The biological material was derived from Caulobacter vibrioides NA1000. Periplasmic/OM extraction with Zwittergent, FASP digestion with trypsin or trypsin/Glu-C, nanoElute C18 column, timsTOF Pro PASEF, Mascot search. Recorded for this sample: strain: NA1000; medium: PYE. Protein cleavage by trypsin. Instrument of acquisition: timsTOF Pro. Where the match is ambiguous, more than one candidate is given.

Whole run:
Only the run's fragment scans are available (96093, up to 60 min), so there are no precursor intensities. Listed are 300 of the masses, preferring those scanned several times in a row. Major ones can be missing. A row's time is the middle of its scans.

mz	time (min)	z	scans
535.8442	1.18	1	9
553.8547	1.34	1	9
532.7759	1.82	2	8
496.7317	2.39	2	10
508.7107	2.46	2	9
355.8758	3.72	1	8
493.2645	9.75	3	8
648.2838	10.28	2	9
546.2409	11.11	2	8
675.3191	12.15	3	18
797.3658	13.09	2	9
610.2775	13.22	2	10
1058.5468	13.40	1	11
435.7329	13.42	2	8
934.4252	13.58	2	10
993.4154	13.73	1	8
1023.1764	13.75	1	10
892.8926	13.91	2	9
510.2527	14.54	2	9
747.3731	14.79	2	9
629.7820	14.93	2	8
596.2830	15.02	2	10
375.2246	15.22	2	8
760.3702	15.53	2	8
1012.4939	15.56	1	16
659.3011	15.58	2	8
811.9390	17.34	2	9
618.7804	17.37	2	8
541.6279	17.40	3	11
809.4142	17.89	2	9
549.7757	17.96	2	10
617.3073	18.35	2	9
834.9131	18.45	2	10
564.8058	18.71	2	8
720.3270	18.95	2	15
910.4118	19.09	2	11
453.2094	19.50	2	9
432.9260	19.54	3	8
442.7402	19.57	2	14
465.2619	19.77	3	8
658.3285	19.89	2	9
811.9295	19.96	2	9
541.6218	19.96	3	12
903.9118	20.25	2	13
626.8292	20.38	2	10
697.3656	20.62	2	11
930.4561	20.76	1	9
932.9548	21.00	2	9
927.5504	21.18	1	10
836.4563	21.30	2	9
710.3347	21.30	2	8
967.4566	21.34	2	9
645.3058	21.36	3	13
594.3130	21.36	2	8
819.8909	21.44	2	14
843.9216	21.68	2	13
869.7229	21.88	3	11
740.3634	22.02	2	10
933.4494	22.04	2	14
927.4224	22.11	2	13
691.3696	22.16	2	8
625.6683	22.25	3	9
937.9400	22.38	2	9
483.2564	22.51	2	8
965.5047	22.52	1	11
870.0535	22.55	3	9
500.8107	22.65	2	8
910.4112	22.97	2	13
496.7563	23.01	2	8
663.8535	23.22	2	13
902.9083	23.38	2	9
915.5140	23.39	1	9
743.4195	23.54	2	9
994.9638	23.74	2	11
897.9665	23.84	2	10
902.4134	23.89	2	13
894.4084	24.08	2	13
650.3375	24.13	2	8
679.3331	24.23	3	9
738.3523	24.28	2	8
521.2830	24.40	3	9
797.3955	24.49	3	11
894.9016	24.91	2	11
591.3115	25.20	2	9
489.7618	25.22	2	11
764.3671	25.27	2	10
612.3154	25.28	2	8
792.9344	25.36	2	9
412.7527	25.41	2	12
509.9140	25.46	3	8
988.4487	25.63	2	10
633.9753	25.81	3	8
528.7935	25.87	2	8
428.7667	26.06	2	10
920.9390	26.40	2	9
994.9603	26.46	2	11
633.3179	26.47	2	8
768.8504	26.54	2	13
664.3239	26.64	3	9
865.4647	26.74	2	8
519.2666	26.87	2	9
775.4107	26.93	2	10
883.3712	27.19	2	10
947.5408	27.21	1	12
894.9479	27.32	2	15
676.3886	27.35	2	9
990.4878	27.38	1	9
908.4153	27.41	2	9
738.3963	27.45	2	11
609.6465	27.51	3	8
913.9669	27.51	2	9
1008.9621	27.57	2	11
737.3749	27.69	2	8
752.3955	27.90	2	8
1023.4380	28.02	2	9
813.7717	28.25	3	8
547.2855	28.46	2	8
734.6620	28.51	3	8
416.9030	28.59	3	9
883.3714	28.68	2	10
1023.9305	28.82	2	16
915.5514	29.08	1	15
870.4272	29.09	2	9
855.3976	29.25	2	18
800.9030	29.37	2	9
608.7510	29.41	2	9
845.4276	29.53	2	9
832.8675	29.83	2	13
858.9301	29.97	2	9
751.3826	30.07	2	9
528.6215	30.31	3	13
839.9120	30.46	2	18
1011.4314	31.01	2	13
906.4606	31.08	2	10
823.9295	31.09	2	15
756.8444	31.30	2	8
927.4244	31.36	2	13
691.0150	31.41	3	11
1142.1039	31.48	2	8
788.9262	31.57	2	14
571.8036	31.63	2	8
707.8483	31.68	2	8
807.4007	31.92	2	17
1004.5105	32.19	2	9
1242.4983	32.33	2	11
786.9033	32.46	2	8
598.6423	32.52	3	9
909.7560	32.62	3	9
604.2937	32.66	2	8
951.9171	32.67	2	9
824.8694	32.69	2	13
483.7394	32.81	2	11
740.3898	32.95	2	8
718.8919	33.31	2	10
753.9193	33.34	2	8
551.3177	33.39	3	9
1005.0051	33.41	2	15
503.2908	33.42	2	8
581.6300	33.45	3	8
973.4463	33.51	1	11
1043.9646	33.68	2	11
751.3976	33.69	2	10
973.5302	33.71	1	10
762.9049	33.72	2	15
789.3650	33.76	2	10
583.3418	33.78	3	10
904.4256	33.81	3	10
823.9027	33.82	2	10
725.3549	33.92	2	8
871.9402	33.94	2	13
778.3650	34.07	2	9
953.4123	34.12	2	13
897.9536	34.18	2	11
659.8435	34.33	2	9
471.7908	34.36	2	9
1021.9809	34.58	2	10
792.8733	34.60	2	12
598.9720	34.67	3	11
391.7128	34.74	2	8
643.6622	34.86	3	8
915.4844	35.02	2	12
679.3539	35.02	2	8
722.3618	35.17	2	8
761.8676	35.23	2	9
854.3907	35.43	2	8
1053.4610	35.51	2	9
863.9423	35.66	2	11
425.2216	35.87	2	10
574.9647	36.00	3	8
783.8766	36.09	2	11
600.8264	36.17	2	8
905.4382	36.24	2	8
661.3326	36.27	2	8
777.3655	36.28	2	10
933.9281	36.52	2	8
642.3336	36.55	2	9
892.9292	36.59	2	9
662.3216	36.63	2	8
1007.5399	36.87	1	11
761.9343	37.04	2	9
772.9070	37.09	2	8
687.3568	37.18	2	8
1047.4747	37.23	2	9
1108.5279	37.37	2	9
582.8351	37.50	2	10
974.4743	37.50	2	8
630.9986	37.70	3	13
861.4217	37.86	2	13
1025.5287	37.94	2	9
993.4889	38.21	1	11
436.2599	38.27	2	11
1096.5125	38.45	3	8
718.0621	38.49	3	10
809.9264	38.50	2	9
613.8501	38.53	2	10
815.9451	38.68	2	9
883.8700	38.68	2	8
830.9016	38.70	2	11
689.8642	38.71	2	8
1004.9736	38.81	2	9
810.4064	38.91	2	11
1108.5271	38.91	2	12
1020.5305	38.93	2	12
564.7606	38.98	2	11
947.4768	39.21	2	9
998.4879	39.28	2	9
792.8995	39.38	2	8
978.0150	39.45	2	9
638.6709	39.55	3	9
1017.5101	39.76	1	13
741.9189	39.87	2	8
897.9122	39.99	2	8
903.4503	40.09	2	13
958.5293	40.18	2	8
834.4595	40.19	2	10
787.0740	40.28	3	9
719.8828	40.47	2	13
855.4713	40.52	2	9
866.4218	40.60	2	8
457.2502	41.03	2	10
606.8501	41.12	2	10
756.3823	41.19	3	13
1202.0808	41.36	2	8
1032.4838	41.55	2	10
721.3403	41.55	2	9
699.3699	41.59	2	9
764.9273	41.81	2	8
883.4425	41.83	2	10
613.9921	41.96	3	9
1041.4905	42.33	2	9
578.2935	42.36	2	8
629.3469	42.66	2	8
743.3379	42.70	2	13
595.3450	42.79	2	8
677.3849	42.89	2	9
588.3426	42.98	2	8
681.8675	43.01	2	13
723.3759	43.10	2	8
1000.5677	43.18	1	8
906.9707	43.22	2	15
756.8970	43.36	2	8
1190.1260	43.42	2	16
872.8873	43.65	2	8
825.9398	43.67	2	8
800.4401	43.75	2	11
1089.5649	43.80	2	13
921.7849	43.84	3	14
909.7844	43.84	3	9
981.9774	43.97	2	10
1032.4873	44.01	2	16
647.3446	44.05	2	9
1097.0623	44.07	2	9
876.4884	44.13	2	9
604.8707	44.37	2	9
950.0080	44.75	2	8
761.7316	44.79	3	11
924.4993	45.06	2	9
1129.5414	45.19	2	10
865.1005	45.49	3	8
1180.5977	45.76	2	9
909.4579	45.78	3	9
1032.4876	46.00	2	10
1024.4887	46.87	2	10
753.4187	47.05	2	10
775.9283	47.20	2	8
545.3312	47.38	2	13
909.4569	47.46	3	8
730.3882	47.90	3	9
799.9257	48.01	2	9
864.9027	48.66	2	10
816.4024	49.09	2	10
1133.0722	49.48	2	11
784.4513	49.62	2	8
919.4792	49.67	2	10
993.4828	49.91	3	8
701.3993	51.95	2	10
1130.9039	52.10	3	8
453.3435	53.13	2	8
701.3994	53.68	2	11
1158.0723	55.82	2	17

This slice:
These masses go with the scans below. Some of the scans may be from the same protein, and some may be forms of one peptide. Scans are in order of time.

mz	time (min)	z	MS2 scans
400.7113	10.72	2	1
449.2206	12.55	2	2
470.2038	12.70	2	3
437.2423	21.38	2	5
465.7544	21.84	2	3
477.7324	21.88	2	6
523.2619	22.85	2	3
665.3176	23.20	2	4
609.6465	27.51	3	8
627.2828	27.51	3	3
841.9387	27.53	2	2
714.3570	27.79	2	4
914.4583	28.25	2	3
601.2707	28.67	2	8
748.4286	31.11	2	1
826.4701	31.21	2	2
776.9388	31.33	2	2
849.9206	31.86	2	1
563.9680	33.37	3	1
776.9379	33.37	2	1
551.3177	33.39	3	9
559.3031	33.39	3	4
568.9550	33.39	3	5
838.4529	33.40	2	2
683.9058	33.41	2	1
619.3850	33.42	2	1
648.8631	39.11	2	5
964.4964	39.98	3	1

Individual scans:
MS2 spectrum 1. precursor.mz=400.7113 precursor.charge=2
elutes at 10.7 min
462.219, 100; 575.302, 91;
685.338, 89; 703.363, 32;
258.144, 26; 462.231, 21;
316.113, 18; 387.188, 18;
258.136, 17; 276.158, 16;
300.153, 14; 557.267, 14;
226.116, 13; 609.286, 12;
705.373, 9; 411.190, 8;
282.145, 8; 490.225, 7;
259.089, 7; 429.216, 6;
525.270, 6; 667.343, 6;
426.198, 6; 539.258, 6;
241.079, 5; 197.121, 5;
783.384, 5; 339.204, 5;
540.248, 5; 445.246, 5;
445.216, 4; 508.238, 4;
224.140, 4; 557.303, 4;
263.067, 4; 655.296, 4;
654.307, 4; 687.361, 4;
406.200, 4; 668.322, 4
Assignments: 276.158 is y2 +EK, 462.219 is y4 +GE, 575.302 is y5 +I, 703.363 is y6 +Q, 226.116 is b2 +PQ, 339.204 is b3 +I, 525.270 is b5 +GE, 654.307 is b6 +E, 258.144 is y2-18, 387.188 is y3-18, 557.303 is y5-18, 508.238 is b5-17, 282.145 is IGE-18 internal, 300.153 is IGE internal, 316.113 is GEE internal
Likeliest peptide: PQIGEEK (secure)

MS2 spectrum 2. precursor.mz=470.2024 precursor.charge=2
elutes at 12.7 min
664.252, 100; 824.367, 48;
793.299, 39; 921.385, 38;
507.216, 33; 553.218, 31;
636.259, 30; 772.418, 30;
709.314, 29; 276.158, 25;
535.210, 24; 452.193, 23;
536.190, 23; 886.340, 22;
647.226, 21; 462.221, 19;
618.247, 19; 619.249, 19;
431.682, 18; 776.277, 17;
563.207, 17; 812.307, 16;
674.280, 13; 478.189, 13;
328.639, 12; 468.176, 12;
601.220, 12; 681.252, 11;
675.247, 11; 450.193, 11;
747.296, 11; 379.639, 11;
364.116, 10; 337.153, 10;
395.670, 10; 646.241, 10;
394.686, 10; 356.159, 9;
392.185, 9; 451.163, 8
Assignments: -
Likeliest peptide: not identified

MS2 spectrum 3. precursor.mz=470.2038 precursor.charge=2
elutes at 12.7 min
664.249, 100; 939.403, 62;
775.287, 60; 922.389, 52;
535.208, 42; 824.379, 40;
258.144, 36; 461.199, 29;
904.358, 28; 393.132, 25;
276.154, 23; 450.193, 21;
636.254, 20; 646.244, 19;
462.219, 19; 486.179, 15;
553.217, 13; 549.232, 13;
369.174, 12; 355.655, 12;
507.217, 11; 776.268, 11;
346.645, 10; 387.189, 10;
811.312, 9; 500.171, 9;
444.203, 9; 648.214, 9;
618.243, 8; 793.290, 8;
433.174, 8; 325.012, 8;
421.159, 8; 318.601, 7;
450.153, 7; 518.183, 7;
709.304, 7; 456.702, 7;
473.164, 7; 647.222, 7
Relative to scan 1, this peptide measures about 138.99 Da heavier. Shared peaks include that scan's y2 and y4. Moved by the same mass: that scan's b5 to 664.249 (b6 here), b6 to 793.290 (b7 here).
Assignments: 276.154 is y2 +EK, 462.219 is y4 +GE, 535.208 is b5, 664.249 is b6 +E, 793.290 is b7 +E, 258.144 is y2-18, 387.189 is y3-18, 444.203 is y4-18, 518.183 is b5-17, 646.244 is b6-18, 647.222 is b6-17, 775.287 is b7-18, 776.268 is b7-17, 636.254 is a6, 461.199 is precursor-18^2, 939.403 is precursor
Likeliest peptide: DPQIGEEK plus an aluminium ion in place of three protons (+23.958 Da), site not determined (probable)

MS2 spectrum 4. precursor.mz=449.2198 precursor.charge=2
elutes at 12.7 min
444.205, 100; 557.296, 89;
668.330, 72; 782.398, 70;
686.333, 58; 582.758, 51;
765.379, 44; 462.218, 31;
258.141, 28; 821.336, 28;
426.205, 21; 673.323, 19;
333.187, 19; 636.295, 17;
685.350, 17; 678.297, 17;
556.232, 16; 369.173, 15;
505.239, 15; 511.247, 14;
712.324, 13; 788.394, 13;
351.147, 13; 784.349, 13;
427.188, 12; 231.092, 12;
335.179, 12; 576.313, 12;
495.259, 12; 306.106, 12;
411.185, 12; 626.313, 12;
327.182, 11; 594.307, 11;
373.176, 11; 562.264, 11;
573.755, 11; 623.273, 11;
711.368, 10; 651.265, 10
Assignments: 258.141 is y2 +E(-18.01)K, 444.205 is y4 +GE, 557.296 is y5 +I, 685.350 is y6 +Q, 782.398 is y7 +P, 511.247 is b5, 369.173 is y3-18, 668.330 is y6-17, 765.379 is y7-17, 623.273 is b6-17, 411.185 is IGEE(-18.01) internal, 636.295 is PQIGEE(-18.01) internal
Likeliest peptide: DPQIGEE(-18.01)K (uncertain); alternatively DPQIGE(-18.01)EK (uncertain)

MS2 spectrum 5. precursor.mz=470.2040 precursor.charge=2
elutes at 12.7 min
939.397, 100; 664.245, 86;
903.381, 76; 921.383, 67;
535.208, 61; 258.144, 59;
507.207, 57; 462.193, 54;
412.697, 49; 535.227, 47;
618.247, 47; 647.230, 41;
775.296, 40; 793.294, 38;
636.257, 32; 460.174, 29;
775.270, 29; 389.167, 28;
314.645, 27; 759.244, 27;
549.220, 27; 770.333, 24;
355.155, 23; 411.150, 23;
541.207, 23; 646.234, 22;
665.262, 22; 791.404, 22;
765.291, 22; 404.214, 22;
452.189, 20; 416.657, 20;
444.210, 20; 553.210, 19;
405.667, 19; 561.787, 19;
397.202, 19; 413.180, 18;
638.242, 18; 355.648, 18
Assignments: -
Likeliest peptide: no peptide assigned

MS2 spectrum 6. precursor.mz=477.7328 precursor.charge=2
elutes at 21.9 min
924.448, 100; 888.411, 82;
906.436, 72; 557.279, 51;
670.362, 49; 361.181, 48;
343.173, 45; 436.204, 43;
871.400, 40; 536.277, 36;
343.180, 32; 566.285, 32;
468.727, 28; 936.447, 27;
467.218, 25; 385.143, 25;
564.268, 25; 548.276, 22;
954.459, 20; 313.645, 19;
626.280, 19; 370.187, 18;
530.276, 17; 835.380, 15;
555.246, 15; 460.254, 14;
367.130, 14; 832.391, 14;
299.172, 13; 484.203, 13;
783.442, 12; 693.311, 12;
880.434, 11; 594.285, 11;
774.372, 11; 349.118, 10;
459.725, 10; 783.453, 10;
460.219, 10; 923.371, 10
Assignments: 385.143 is y3 +E(+23.96)GR, 484.203 is y4 +V, 555.246 is y5 +A, 626.280 is y6 +A, 313.645 is y6^2, 370.187 is y7^2 +L, 367.130 is y3-18, 361.181 is y7-18^2, 468.727 is precursor-18^2, 954.459 is precursor
Likeliest peptide: GSALAAVEGR plus an aluminium ion in place of three protons (+23.958 Da), site not determined (probable)

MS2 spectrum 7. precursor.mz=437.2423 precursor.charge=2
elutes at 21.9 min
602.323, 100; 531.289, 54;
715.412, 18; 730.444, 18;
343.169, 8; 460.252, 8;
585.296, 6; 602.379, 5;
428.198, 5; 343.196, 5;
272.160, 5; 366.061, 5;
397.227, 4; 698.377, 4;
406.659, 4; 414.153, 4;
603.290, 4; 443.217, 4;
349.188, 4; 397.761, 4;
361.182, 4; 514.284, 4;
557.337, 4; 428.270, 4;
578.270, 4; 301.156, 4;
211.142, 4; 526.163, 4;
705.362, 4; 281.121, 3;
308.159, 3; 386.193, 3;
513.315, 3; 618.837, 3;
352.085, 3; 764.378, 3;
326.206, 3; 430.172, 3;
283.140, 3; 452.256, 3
Assignments: 361.182 is y3 +EGR, 460.252 is y4 +V, 531.289 is y5 +A, 602.323 is y6 +A, 715.412 is y7 +L, 272.160 is b3 +SAL, 343.196 is b4 +A, 343.169 is y3-18, 443.217 is y4-17, 585.296 is y6-17, 698.377 is y7-17
Likeliest peptide: SALAAVEGR (secure)

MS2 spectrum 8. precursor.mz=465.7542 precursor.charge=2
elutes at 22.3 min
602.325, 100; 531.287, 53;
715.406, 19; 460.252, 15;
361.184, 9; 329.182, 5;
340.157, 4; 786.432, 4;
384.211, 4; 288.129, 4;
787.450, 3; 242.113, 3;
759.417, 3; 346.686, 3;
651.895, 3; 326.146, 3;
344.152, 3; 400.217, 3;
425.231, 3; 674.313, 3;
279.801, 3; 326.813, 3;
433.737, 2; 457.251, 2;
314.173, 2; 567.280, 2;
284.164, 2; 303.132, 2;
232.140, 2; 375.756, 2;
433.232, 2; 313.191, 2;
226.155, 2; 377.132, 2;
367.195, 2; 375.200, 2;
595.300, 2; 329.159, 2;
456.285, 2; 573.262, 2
Compared with scan 6, this peptide measures about 23.96 Da lighter. Shifted by that mass: that scan's y3 to 361.184, y4 to 460.252, y5 to 531.287, y6 to 602.325.
Assignments: 232.140 is y2 +GR, 361.184 is y3 +E, 460.252 is y4 +V, 531.287 is y5 +A, 602.325 is y6 +A, 715.406 is y7 +L, 786.432 is y8 +A, 329.182 is b4, 400.217 is b5 +A, 344.152 is y3-17
Likeliest peptide: GSALAAVEGR (secure)

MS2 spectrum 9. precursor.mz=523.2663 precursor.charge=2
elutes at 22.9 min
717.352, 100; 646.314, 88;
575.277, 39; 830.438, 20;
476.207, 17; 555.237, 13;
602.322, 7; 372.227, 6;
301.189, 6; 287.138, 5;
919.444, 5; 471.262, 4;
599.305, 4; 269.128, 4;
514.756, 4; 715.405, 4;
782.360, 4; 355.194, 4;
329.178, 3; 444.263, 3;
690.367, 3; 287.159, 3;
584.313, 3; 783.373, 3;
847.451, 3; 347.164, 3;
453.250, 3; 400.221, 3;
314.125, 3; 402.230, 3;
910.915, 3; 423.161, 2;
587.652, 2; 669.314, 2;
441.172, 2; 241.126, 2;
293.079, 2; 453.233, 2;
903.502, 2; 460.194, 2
Relative to scan 8, this peptide measures about 115.02 Da heavier. Recurring here: scan 8's b4 and b5. Shifted by that mass: scan 8's y2 to 347.164 (y3 here), y3 to 476.207 (y4 here), y4 to 575.277 (y5 here), y5 to 646.314 (y6 here), y6 to 717.352 (y7 here).
Assignments: 347.164 is y3 +GRD, 476.207 is y4 +E, 575.277 is y5 +V, 646.314 is y6 +A, 717.352 is y7 +A, 830.438 is y8 +L, 329.178 is b4, 400.221 is b5 +A, 471.262 is b6 +A, 453.250 is b6-18, 301.189 is a4, 514.756 is precursor-17^2
Likeliest peptide: GSALAAVEGRD (secure)

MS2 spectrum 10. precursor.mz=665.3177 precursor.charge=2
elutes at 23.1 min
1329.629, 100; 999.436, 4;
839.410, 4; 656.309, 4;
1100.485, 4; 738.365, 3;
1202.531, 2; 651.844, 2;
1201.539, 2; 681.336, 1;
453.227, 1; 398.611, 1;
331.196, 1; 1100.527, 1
Assignments: 453.227 is y3 +MFR, 681.336 is y5 +VE, 738.365 is y6 +G, 839.410 is y7 +T, 999.436 is y8 +C(+57.02), 1100.485 is y9 +T, 1201.539 is y10 +T, 331.196 is b3 +KTT, 656.309 is precursor-18^2, 1329.629 is precursor
Likeliest peptide: KTTC(+57.02)TGVEMFR (secure)

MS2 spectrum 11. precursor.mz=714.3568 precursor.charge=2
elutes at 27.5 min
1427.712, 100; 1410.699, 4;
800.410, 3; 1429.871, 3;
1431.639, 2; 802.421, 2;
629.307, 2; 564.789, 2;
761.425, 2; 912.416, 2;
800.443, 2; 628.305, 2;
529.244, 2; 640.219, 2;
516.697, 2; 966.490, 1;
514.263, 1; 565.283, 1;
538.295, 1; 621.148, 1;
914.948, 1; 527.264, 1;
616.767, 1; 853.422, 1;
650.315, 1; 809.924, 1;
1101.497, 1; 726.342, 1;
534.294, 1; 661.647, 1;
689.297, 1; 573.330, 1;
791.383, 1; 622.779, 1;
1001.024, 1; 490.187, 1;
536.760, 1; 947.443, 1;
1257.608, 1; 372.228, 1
Assignments: 800.410 is y7, 564.789 is y10^2 +GRD, 1257.608 is y11 +E, 629.307 is y11^2, 628.305 is b6, 853.422 is b8 +PQ, 966.490 is b9 +I, 527.264 is y9-18^2, 1427.712 is precursor
Likeliest peptide: AVEGRDPQIGEEK (favoured)

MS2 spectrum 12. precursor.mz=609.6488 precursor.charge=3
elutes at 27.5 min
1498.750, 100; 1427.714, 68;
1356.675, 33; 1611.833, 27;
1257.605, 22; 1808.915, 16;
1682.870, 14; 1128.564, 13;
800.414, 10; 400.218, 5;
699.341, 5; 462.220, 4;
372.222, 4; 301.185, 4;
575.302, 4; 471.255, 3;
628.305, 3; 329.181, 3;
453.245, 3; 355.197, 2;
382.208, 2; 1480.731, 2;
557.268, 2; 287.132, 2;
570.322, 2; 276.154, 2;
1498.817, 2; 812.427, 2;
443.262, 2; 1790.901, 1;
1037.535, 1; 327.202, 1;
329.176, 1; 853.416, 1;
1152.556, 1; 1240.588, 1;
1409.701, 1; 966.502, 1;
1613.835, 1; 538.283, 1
Compared with scan 9, this peptide measures about 781.41 Da heavier. The peaks in common include that scan's b4, b5 and b6. Shifted by that mass: scan 9's y3 to 1128.564 (y10 here), y4 to 1257.605 (y11 here), y5 to 1356.675 (y12 here), y6 to 1427.714 (y13 here), y7 to 1498.750 (y14 here).
Assignments: 276.154 is y2 +EK, 462.220 is y4 +GE, 575.302 is y5 +I, 800.414 is y7 +PQ, 1128.564 is y10 +GRD, 1257.605 is y11 +E, 1356.675 is y12 +V, 1427.714 is y13 +A, 1498.750 is y14 +A, 1611.833 is y15 +L, 1682.870 is y16 +A, 329.181 is b4, 400.218 is b5 +A, 471.255 is b6 +A, 570.322 is b7 +V, 1240.588 is y11-17, 1409.701 is y13-18, 1480.731 is y14-18, 382.208 is b5-18, 453.245 is b6-18, 301.185 is a4, 372.222 is a5, 443.262 is a6, 327.202 is ALAA internal
Likeliest peptide: GSALAAVEGRDPQIGEEK (secure)

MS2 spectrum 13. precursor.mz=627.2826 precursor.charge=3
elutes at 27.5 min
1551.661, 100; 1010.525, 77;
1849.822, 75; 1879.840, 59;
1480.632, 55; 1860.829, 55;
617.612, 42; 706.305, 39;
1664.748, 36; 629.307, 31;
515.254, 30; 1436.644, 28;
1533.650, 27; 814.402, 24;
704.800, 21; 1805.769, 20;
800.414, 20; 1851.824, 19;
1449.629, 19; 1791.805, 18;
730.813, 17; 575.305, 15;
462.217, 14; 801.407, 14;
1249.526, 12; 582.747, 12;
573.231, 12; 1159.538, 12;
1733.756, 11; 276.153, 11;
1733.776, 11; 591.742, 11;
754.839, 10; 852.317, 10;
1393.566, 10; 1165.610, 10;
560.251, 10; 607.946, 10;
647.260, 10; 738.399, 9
Assignments: 276.153 is y2 +EK, 462.217 is y4 +GE, 575.305 is y5 +I, 800.414 is y7 +PQ, 1480.632 is y13, 1551.661 is y14 +A, 1664.748 is y15 +L, 1733.756 is b17, 647.260 is y11-17^2, 1533.650 is y14-18, 1805.769 is y17-17, 1879.840 is precursor
Likeliest peptide: GSALAAVEGRDPQIGEEK with an iron(III) ion in place of three protons (+52.911 Da) (unlocalised) (uncertain)

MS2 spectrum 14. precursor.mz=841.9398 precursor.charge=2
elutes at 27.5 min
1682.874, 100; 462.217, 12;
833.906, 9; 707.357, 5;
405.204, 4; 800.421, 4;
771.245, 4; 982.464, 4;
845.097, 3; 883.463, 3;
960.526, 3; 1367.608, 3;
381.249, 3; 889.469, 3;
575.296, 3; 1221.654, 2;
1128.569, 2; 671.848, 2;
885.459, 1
Relative to scan 12, this peptide measures about 144.06 Da lighter. Shared peaks include scan 12's y4, y5, y7 and y10.
Assignments: 405.204 is y3 +EEK, 462.217 is y4 +G, 575.296 is y5 +I, 800.421 is y7 +PQ, 1128.569 is y10 +GRD, 883.463 is b9, 1221.654 is b12 +PQI, 1682.874 is precursor
Likeliest peptide: ALAAVEGRDPQIGEEK (probable)

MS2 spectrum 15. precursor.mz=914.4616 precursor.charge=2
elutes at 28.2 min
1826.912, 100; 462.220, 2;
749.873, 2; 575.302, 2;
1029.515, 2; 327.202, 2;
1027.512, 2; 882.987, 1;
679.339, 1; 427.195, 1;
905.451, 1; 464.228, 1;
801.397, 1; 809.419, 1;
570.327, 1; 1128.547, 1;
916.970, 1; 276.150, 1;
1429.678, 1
Assignments: 462.220 is y4, 575.302 is y5 +I, 1128.547 is y10, 749.873 is y14^2, 570.327 is b7, 1027.512 is b11, 905.451 is precursor-17^2, 1826.912 is precursor
Likeliest peptide: GSALAAVEGRDPQIGEEK as its M+1 isotope (uncertain); alternatively GSALAAVEGRDPQ(+0.98)IGEEK (uncertain)

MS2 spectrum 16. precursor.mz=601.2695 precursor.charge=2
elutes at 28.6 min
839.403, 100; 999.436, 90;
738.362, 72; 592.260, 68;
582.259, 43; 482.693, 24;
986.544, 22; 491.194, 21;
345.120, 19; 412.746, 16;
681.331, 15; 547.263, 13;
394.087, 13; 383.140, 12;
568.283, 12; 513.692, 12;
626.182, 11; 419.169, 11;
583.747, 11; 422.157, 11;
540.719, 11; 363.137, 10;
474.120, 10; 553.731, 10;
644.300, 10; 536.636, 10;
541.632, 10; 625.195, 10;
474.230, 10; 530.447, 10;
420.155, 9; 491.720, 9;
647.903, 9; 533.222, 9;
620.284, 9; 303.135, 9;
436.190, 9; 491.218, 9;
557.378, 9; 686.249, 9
Relative to scan 10, the neutral mass is about 128.10 Da lighter. Recurring here: scan 10's y5, y6, y7 and y8.
Assignments: 582.259 is y4, 681.331 is y5 +V, 738.362 is y6 +G, 839.403 is y7 +T, 999.436 is y8 +C(+57.02), 363.137 is b3 +TTC(+57.02), 491.218 is y8-18^2, 345.120 is b3-18, 592.260 is precursor-18^2, 420.155 is TC(+57.02)TG internal, 491.720 is y8-18^2 iso1
Likeliest peptide: TTC(+57.02)TGVEMFR (secure)

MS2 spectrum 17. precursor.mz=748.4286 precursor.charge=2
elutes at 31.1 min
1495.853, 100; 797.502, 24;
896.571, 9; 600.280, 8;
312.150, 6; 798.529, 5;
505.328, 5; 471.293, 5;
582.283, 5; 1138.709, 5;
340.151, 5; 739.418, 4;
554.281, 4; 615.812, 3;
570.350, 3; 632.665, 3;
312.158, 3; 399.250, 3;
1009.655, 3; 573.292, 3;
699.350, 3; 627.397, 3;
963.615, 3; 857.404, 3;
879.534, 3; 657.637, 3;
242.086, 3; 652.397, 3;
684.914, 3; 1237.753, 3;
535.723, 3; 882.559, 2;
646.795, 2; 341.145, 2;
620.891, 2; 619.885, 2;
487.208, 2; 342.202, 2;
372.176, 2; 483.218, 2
Assignments: 471.293 is y4, 627.397 is y5 +R, 797.502 is y7 +GI, 399.250 is y7^2, 896.571 is y8 +V, 1009.655 is y9 +I, 505.328 is y9^2, 1138.709 is y10 +E, 1237.753 is y11 +V, 487.208 is b4, 600.280 is b5 +I, 699.350 is b6 +V, 879.534 is y8-17, 340.151 is b3-18, 582.283 is b5-18, 739.418 is precursor-18^2, 1495.853 is precursor, 342.202 is VEI internal
Likeliest peptide: EEVEIVGIRPVQK (secure)

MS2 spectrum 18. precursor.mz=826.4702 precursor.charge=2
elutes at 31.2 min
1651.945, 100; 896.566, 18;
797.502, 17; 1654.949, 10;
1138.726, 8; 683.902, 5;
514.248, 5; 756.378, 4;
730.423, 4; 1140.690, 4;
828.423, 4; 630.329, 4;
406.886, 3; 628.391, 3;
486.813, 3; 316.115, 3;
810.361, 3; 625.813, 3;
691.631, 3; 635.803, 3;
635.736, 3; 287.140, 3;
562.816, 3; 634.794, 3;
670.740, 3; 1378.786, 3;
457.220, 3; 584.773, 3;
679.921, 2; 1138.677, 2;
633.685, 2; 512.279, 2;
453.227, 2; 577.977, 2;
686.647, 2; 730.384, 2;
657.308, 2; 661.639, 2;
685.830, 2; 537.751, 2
Relative to scan 17, this peptide measures about 156.08 Da heavier. Shared peaks include that scan's y7 and y8. Moved by the same mass: scan 17's b5 to 756.378 (b7 here).
Assignments: 797.502 is y7, 896.566 is y8 +V, 1138.677 is y10 +EI, 683.902 is y12^2 +EV, 514.248 is b5, 756.378 is b7 +EI, 316.115 is GEE internal
Likeliest peptide: VGEEVEIVGIRPVQK (probable)

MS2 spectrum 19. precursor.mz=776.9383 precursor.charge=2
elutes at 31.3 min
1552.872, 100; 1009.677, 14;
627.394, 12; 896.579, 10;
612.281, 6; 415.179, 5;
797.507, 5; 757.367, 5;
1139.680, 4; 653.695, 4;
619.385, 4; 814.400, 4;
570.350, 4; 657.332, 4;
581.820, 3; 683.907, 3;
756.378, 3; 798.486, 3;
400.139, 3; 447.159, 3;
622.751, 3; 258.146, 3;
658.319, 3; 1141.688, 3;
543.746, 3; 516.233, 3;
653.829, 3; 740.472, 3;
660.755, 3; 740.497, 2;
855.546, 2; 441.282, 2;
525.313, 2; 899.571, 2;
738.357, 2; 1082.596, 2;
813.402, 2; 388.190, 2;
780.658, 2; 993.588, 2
Against scan 17, this peptide measures about 57.02 Da heavier. The peaks in common include that scan's y5, y7 and y8. Moved by the same mass: that scan's b6 to 756.378 (b7 here).
Assignments: 627.394 is y5, 740.472 is y6 +I, 797.507 is y7 +G, 896.579 is y8 +V, 619.385 is y11^2 +VEI, 683.907 is y12^2 +E, 415.179 is b4, 756.378 is b7 +EIV, 813.402 is b8 +G, 1082.596 is b10 +IR, 258.146 is y2-17, 738.357 is b7-18, 581.820 is b11-17^2, 1552.872 is precursor
Likeliest peptide: GEEVEIVGIRPVQK (secure)

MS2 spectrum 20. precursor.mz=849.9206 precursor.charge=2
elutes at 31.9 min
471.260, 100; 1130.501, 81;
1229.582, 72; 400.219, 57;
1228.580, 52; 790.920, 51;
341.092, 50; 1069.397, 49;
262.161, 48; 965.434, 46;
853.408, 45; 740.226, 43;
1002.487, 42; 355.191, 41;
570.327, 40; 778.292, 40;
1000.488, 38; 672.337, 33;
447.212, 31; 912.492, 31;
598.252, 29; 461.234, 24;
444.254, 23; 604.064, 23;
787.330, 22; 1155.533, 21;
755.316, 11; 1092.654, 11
Against scan 12, this peptide measures about 128.10 Da lighter. Recurring here: scan 12's b5, b6 and b7. Shifted by that mass: scan 12's y5 to 447.212 (y4 here), y10 to 1000.488 (y9 here), y12 to 1228.580 (y11 here).
Assignments: 447.212 is y4, 672.337 is y6 +PQ, 1000.488 is y9 +GRD, 1228.580 is y11 +VE, 400.219 is b5, 471.260 is b6 +A, 570.327 is b7 +V, 912.492 is b10 +EGR, 1229.582 is y11 iso1
Likeliest peptide: GSALAAVEGRDPQIGEE (probable)

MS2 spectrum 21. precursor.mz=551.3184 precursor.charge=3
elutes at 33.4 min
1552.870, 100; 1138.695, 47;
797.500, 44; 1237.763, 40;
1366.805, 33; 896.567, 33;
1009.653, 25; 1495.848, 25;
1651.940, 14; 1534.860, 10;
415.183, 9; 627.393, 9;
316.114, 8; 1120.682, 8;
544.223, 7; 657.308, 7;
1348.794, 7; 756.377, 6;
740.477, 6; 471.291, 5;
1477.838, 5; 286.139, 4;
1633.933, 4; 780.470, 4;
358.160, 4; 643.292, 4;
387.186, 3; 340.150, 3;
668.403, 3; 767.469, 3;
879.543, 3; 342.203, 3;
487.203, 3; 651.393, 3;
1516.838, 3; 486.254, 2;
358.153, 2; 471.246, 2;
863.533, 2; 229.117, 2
The same neutral mass as scan 18, at another charge, but 2 min later. Shared peaks include that scan's b7, y7, y8 and y10.
Assignments: 471.291 is y4, 627.393 is y5 +R, 740.477 is y6 +I, 797.500 is y7 +G, 896.567 is y8 +V, 1009.653 is y9 +I, 1138.695 is y10 +E, 1237.763 is y11 +V, 1366.805 is y12 +E, 1495.848 is y13 +E, 1552.870 is y14 +G, 286.139 is b3 +VGE, 415.183 is b4 +E, 643.292 is b6 +VE, 756.377 is b7 +I, 780.470 is y7-17, 879.543 is y8-17, 1120.682 is y10-18, 1348.794 is y12-18, 1477.838 is y13-18, 1534.860 is y14-18, 387.186 is a4, 1651.940 is precursor, 229.117 is EV internal, 316.114 is GEE internal, 340.150 is EEV-18 internal, 342.203 is VEI internal, 358.160 is EEV internal, 471.246 is EVEI internal, 487.203 is EEVE internal
Likeliest peptide: VGEEVEIVGIRPVQK (secure)

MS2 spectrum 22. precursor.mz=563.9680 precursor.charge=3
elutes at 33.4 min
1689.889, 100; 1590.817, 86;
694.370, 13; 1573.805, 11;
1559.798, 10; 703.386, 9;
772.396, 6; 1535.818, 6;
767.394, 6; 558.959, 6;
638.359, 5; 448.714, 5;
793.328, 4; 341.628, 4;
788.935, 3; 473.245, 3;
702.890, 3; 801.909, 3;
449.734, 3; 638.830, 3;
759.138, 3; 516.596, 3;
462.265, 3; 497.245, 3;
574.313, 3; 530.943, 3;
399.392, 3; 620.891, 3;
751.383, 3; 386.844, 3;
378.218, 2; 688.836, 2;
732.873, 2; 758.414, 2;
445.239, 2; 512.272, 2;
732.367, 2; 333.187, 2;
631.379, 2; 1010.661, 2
Assignments: -
Likeliest peptide: no peptide assigned

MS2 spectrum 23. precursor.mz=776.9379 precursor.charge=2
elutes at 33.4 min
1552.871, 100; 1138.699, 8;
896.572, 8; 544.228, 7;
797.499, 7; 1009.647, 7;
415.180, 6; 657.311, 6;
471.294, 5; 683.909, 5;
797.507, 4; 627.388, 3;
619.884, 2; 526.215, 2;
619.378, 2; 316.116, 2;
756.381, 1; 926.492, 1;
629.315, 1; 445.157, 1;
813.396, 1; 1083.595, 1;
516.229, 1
The same precursor as scan 19, but 2 min later. Recurring here: that scan's b4, b7, b8, y5, y7, y8, y11^2 and y12^2.
Assignments: 471.294 is y4, 627.388 is y5 +R, 797.499 is y7 +GI, 896.572 is y8 +V, 1009.647 is y9 +I, 1138.699 is y10 +E, 619.378 is y11^2 +V, 683.909 is y12^2 +E, 316.116 is b3 +GEE, 415.180 is b4 +V, 544.228 is b5 +E, 657.311 is b6 +I, 756.381 is b7 +V, 813.396 is b8 +G, 926.492 is b9 +I, 526.215 is b5-18, 516.229 is a5, 629.315 is a6, 1552.871 is precursor, 619.884 is y11^2 iso1
Likeliest peptide: GEEVEIVGIRPVQK (secure)

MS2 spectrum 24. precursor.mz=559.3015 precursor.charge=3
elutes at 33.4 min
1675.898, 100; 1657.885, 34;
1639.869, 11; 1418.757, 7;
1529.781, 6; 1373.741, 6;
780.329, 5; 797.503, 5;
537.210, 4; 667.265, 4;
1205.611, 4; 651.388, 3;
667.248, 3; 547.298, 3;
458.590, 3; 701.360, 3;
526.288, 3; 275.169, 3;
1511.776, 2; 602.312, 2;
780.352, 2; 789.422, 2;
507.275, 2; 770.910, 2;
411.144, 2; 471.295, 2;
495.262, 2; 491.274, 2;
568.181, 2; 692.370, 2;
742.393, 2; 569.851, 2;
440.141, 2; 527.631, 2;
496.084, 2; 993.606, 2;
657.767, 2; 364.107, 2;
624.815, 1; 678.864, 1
Assignments: 275.169 is y2 +QK, 471.295 is y4 +PV, 797.503 is y7 +GIR, 569.851 is y10^2 +EIV, 667.248 is b6, 780.329 is b7 +I, 1205.611 is b11, 701.360 is b13^2 +PV, 1529.781 is b14 +Q, 692.370 is b13-18^2, 1511.776 is b14-18, 1675.898 is precursor
Likeliest peptide: VGEEVEIVGIRPVQK + an aluminium ion in place of three protons (+23.958 Da) (site open) (uncertain)

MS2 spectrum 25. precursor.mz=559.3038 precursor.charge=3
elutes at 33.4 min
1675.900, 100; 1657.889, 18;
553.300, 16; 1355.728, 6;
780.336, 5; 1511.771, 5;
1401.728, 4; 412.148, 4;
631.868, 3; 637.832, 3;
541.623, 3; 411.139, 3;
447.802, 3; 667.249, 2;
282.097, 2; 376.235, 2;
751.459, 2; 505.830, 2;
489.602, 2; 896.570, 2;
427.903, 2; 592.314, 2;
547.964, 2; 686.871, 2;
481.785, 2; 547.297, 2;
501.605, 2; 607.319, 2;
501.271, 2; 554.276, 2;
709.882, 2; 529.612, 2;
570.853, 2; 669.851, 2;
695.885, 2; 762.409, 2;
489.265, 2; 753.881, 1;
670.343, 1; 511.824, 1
Assignments: 896.570 is y8, 695.885 is y12^2, 667.249 is b6, 780.336 is b7 +I, 1401.728 is b13, 686.871 is y12-18^2, 1511.771 is b14-18, 553.300 is precursor-18^3, 1675.900 is precursor
Likeliest peptide: VGEEVEIVGIRPVQK plus an aluminium ion in place of three protons (+23.958 Da), site not determined (outside chance)

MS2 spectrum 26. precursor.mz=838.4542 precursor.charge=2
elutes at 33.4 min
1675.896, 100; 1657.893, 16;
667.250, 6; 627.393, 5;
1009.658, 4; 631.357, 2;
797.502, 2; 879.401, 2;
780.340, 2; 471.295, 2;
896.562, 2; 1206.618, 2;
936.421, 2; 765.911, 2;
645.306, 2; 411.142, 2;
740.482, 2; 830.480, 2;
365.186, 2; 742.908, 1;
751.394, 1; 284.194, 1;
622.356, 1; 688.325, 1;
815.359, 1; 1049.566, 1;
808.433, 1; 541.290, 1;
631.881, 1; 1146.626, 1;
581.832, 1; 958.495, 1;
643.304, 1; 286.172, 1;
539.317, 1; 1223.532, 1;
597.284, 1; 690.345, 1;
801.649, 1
Relative to scan 21, the neutral mass is about 23.96 Da heavier. The peaks in common include that scan's y4, y5, y6, y7, y8 and y9. Moved by the same mass: scan 21's b6 to 667.250, b7 to 780.340.
Assignments: 471.295 is y4, 627.393 is y5 +R, 740.482 is y6 +I, 797.502 is y7 +G, 896.562 is y8 +V, 1009.658 is y9 +I, 581.832 is y10^2 +E(+23.96), 631.357 is y11^2 +V, 667.250 is b6, 780.340 is b7 +I, 879.401 is b8 +V, 936.421 is b9 +G, 622.356 is y11-18^2, 751.394 is y13-18^2, 1675.896 is precursor
Likeliest peptide: VGEEVEIVGIRPVQK with an aluminium ion in place of three protons (+23.958 Da); the site is not settled (probable)

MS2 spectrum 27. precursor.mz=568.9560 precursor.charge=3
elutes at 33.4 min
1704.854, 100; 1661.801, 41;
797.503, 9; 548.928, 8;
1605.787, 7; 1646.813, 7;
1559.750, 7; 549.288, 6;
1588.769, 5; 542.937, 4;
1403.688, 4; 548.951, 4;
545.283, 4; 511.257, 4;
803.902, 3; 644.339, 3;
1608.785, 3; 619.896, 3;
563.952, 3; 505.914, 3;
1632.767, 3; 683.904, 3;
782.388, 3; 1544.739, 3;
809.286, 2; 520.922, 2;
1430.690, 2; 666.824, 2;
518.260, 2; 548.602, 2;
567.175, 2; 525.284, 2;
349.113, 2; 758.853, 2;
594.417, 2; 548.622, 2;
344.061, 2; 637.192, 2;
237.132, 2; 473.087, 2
Assignments: 797.503 is y7, 683.904 is y12^2, 1605.787 is y14 +GE(+52.91), 809.286 is b7, 1430.690 is b13, 1588.769 is y14-17, 1704.854 is precursor
Likeliest peptide: VGEEVEIVGIRPVQK with an iron(III) ion in place of three protons (+52.911 Da); the site is not settled (uncertain)

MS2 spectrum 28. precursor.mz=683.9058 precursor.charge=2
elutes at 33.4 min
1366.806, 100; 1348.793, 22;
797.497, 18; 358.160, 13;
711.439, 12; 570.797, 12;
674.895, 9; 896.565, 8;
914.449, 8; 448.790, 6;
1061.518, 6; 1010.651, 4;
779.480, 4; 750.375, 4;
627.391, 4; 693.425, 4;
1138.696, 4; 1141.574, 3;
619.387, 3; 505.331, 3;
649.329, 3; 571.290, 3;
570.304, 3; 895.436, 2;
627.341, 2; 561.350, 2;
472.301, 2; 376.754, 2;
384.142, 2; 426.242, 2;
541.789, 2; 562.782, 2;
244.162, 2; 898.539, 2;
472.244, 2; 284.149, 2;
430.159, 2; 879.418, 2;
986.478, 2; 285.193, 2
Compared with scan 17, this peptide measures about 129.05 Da lighter. The peaks in common include scan 17's y5, y7, y8, y9^2 and y10. Moved by the same mass: scan 17's b4 to 358.160 (b3 here), b6 to 570.304 (b5 here).
Assignments: 627.391 is y5, 797.497 is y7 +GI, 896.565 is y8 +V, 448.790 is y8^2, 505.331 is y9^2 +I, 1138.696 is y10 +E, 619.387 is y11^2 +V, 358.160 is b3 +EVE, 570.304 is b5 +IV, 627.341 is b6 +G, 674.895 is precursor-18^2, 1366.806 is precursor
Likeliest peptide: EVEIVGIRPVQK (secure)

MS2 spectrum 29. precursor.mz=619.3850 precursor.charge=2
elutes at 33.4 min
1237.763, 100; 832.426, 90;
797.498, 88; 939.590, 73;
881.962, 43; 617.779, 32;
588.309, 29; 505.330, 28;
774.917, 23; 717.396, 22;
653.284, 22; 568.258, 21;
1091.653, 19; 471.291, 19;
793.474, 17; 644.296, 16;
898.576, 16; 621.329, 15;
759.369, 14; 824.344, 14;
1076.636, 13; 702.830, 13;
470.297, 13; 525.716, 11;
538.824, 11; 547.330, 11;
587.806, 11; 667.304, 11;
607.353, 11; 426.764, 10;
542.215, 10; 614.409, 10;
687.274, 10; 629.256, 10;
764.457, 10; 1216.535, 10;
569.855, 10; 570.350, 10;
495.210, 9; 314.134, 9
Relative to scan 17, the neutral mass is about 258.09 Da lighter. Shared peaks include scan 17's y4, y7 and y9^2.
Assignments: 471.291 is y4, 797.498 is y7 +GIR, 505.330 is y9^2 +IV, 569.855 is y10^2 +E, 1091.653 is b10, 1237.763 is precursor
Likeliest peptide: VEIVGIRPVQK (secure)

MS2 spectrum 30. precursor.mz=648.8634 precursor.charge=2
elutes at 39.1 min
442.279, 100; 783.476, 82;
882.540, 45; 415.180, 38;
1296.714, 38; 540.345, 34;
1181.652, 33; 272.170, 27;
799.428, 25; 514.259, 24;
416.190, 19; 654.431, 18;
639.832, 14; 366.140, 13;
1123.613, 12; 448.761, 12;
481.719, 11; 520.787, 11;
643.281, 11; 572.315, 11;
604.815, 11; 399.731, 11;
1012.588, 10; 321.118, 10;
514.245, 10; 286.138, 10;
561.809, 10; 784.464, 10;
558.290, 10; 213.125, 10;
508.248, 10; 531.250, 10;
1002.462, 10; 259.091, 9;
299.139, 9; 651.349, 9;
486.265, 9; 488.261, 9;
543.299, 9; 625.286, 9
Against scan 18, this peptide measures about 355.21 Da lighter. The peaks in common include scan 18's b5. Shifted by that mass: that scan's y7 to 442.279 (y4 here), y10 to 783.476 (y7 here).
Assignments: 272.170 is y2 +RP, 442.279 is y4 +GI, 654.431 is y6 +IV, 783.476 is y7 +E, 882.540 is y8 +V, 286.138 is b3 +VGE, 415.180 is b4 +E, 514.245 is b5 +V, 643.281 is b6 +E, 1181.652 is b11, 1123.613 is y10-17, 561.809 is y10-18^2, 625.286 is b6-18, 1296.714 is precursor, 259.091 is EE internal
Likeliest peptide: VGEEVEIVGIRP (secure)

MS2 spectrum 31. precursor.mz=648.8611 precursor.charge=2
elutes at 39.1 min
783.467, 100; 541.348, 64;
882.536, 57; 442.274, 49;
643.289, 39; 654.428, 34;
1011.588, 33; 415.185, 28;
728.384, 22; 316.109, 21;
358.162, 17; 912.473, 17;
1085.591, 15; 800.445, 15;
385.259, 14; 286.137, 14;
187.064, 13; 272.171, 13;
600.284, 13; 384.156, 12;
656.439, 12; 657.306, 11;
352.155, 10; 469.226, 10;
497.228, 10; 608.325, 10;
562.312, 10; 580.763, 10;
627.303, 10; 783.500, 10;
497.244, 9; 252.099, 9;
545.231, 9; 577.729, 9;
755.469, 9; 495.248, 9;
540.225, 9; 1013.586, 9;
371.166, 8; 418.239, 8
The same precursor as scan 30 and at about the same time. The peaks in common include that scan's b3, b4, b6, y2, y4, y6, y7 and y8.
Assignments: 272.171 is y2 +RP, 385.259 is y3 +I, 442.274 is y4 +G, 541.348 is y5 +V, 654.428 is y6 +I, 783.467 is y7 +E, 882.536 is y8 +V, 1011.588 is y9 +E, 286.137 is b3 +VGE, 415.185 is b4 +E, 643.289 is b6 +VE, 912.473 is b9 +IVG, 562.312 is y10-17^2, 358.162 is EEV internal
Likeliest peptide: VGEEVEIVGIRP (secure)

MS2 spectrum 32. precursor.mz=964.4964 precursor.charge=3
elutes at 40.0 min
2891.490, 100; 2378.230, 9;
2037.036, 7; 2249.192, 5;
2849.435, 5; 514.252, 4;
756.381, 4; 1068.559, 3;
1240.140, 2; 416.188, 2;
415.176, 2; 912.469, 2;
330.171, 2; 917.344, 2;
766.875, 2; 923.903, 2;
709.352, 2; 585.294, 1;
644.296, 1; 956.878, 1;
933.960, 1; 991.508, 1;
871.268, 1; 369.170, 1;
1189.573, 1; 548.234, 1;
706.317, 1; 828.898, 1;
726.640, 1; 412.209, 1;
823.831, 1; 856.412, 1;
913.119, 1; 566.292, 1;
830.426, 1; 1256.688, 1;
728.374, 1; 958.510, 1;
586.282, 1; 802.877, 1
Assignments: 933.960 is y15^2, 2037.036 is y17 +GI, 1068.559 is y18^2 +V, 2249.192 is y19 +I, 2378.230 is y20 +E, 514.252 is b5, 756.381 is b7 +EI, 912.469 is b9 +VG, 2891.490 is precursor
Likeliest peptide: VGEEVEIVGIRPVQK(+57.02)TTC(+57.02)TGVEMFR (outside chance)

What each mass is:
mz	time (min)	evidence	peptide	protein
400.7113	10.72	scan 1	PQIGEEK	tufA
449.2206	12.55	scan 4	DPQIGEE(-18.01)K (site uncertain)	tufA
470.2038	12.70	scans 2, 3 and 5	DPQIGEEK and an aluminium ion in place of three protons (+23.958 Da), position not fixed by the fragments	tufA
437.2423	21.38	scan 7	SALAAVEGR	tufA
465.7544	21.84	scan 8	GSALAAVEGR	tufA
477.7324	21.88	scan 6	GSALAAVEGR, carrying an aluminium ion in place of three protons (+23.958 Da) at an undetermined site	tufA
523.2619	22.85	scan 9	GSALAAVEGRD	tufA
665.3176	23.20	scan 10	KTTC(+57.02)TGVEMFR	tufA
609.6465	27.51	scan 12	GSALAAVEGRDPQIGEEK	tufA
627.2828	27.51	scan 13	GSALAAVEGRDPQIGEEK and an iron(III) ion in place of three protons (+52.911 Da), position not fixed by the fragments (only a guess)	tufA, if the peptide is right
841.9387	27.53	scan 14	ALAAVEGRDPQIGEEK	tufA
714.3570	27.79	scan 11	AVEGRDPQIGEEK (uncertain)	tufA, if the peptide is right
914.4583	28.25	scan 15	GSALAAVEGRDPQIGEEK as its M+1 isotope (uncertain)	tufA
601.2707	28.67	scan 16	TTC(+57.02)TGVEMFR	tufA
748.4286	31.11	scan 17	EEVEIVGIRPVQK	tufA
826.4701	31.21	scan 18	VGEEVEIVGIRPVQK	tufA
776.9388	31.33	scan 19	GEEVEIVGIRPVQK	tufA
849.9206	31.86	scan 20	GSALAAVEGRDPQIGEE	tufA
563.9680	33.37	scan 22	unknown	-
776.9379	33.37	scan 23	GEEVEIVGIRPVQK	tufA
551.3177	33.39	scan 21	VGEEVEIVGIRPVQK	tufA
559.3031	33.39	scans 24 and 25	VGEEVEIVGIRPVQK plus an aluminium ion in place of three protons (+23.958 Da), site not determined (only a guess)	tufA, if the peptide is right
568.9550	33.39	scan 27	VGEEVEIVGIRPVQK plus an iron(III) ion in place of three protons (+52.911 Da), site not determined (only a guess)	tufA, if the peptide is right
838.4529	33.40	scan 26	VGEEVEIVGIRPVQK + an aluminium ion in place of three protons (+23.958 Da) (site open)	tufA
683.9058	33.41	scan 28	EVEIVGIRPVQK	tufA
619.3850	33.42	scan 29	VEIVGIRPVQK	tufA
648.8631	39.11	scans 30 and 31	VGEEVEIVGIRP	tufA
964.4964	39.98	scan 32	VGEEVEIVGIRPVQK(+57.02)TTC(+57.02)TGVEMFR (only a guess)	tufA, if the peptide is right

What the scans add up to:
- Scans 1, 3, 4, 6, 7, 8, 9, 10, 12, 14, 15, 16, 17, 18, 19, 20, 21, 23, 26, 28, 29, 30 and 31: 16 peptides of Elongation factor Tu (tufA, Q99QM0). These scans cover residues 173-190 and 241-265 of its 396 residues. Scans 11, 13, 24, 25, 27 and 32 may belong here too.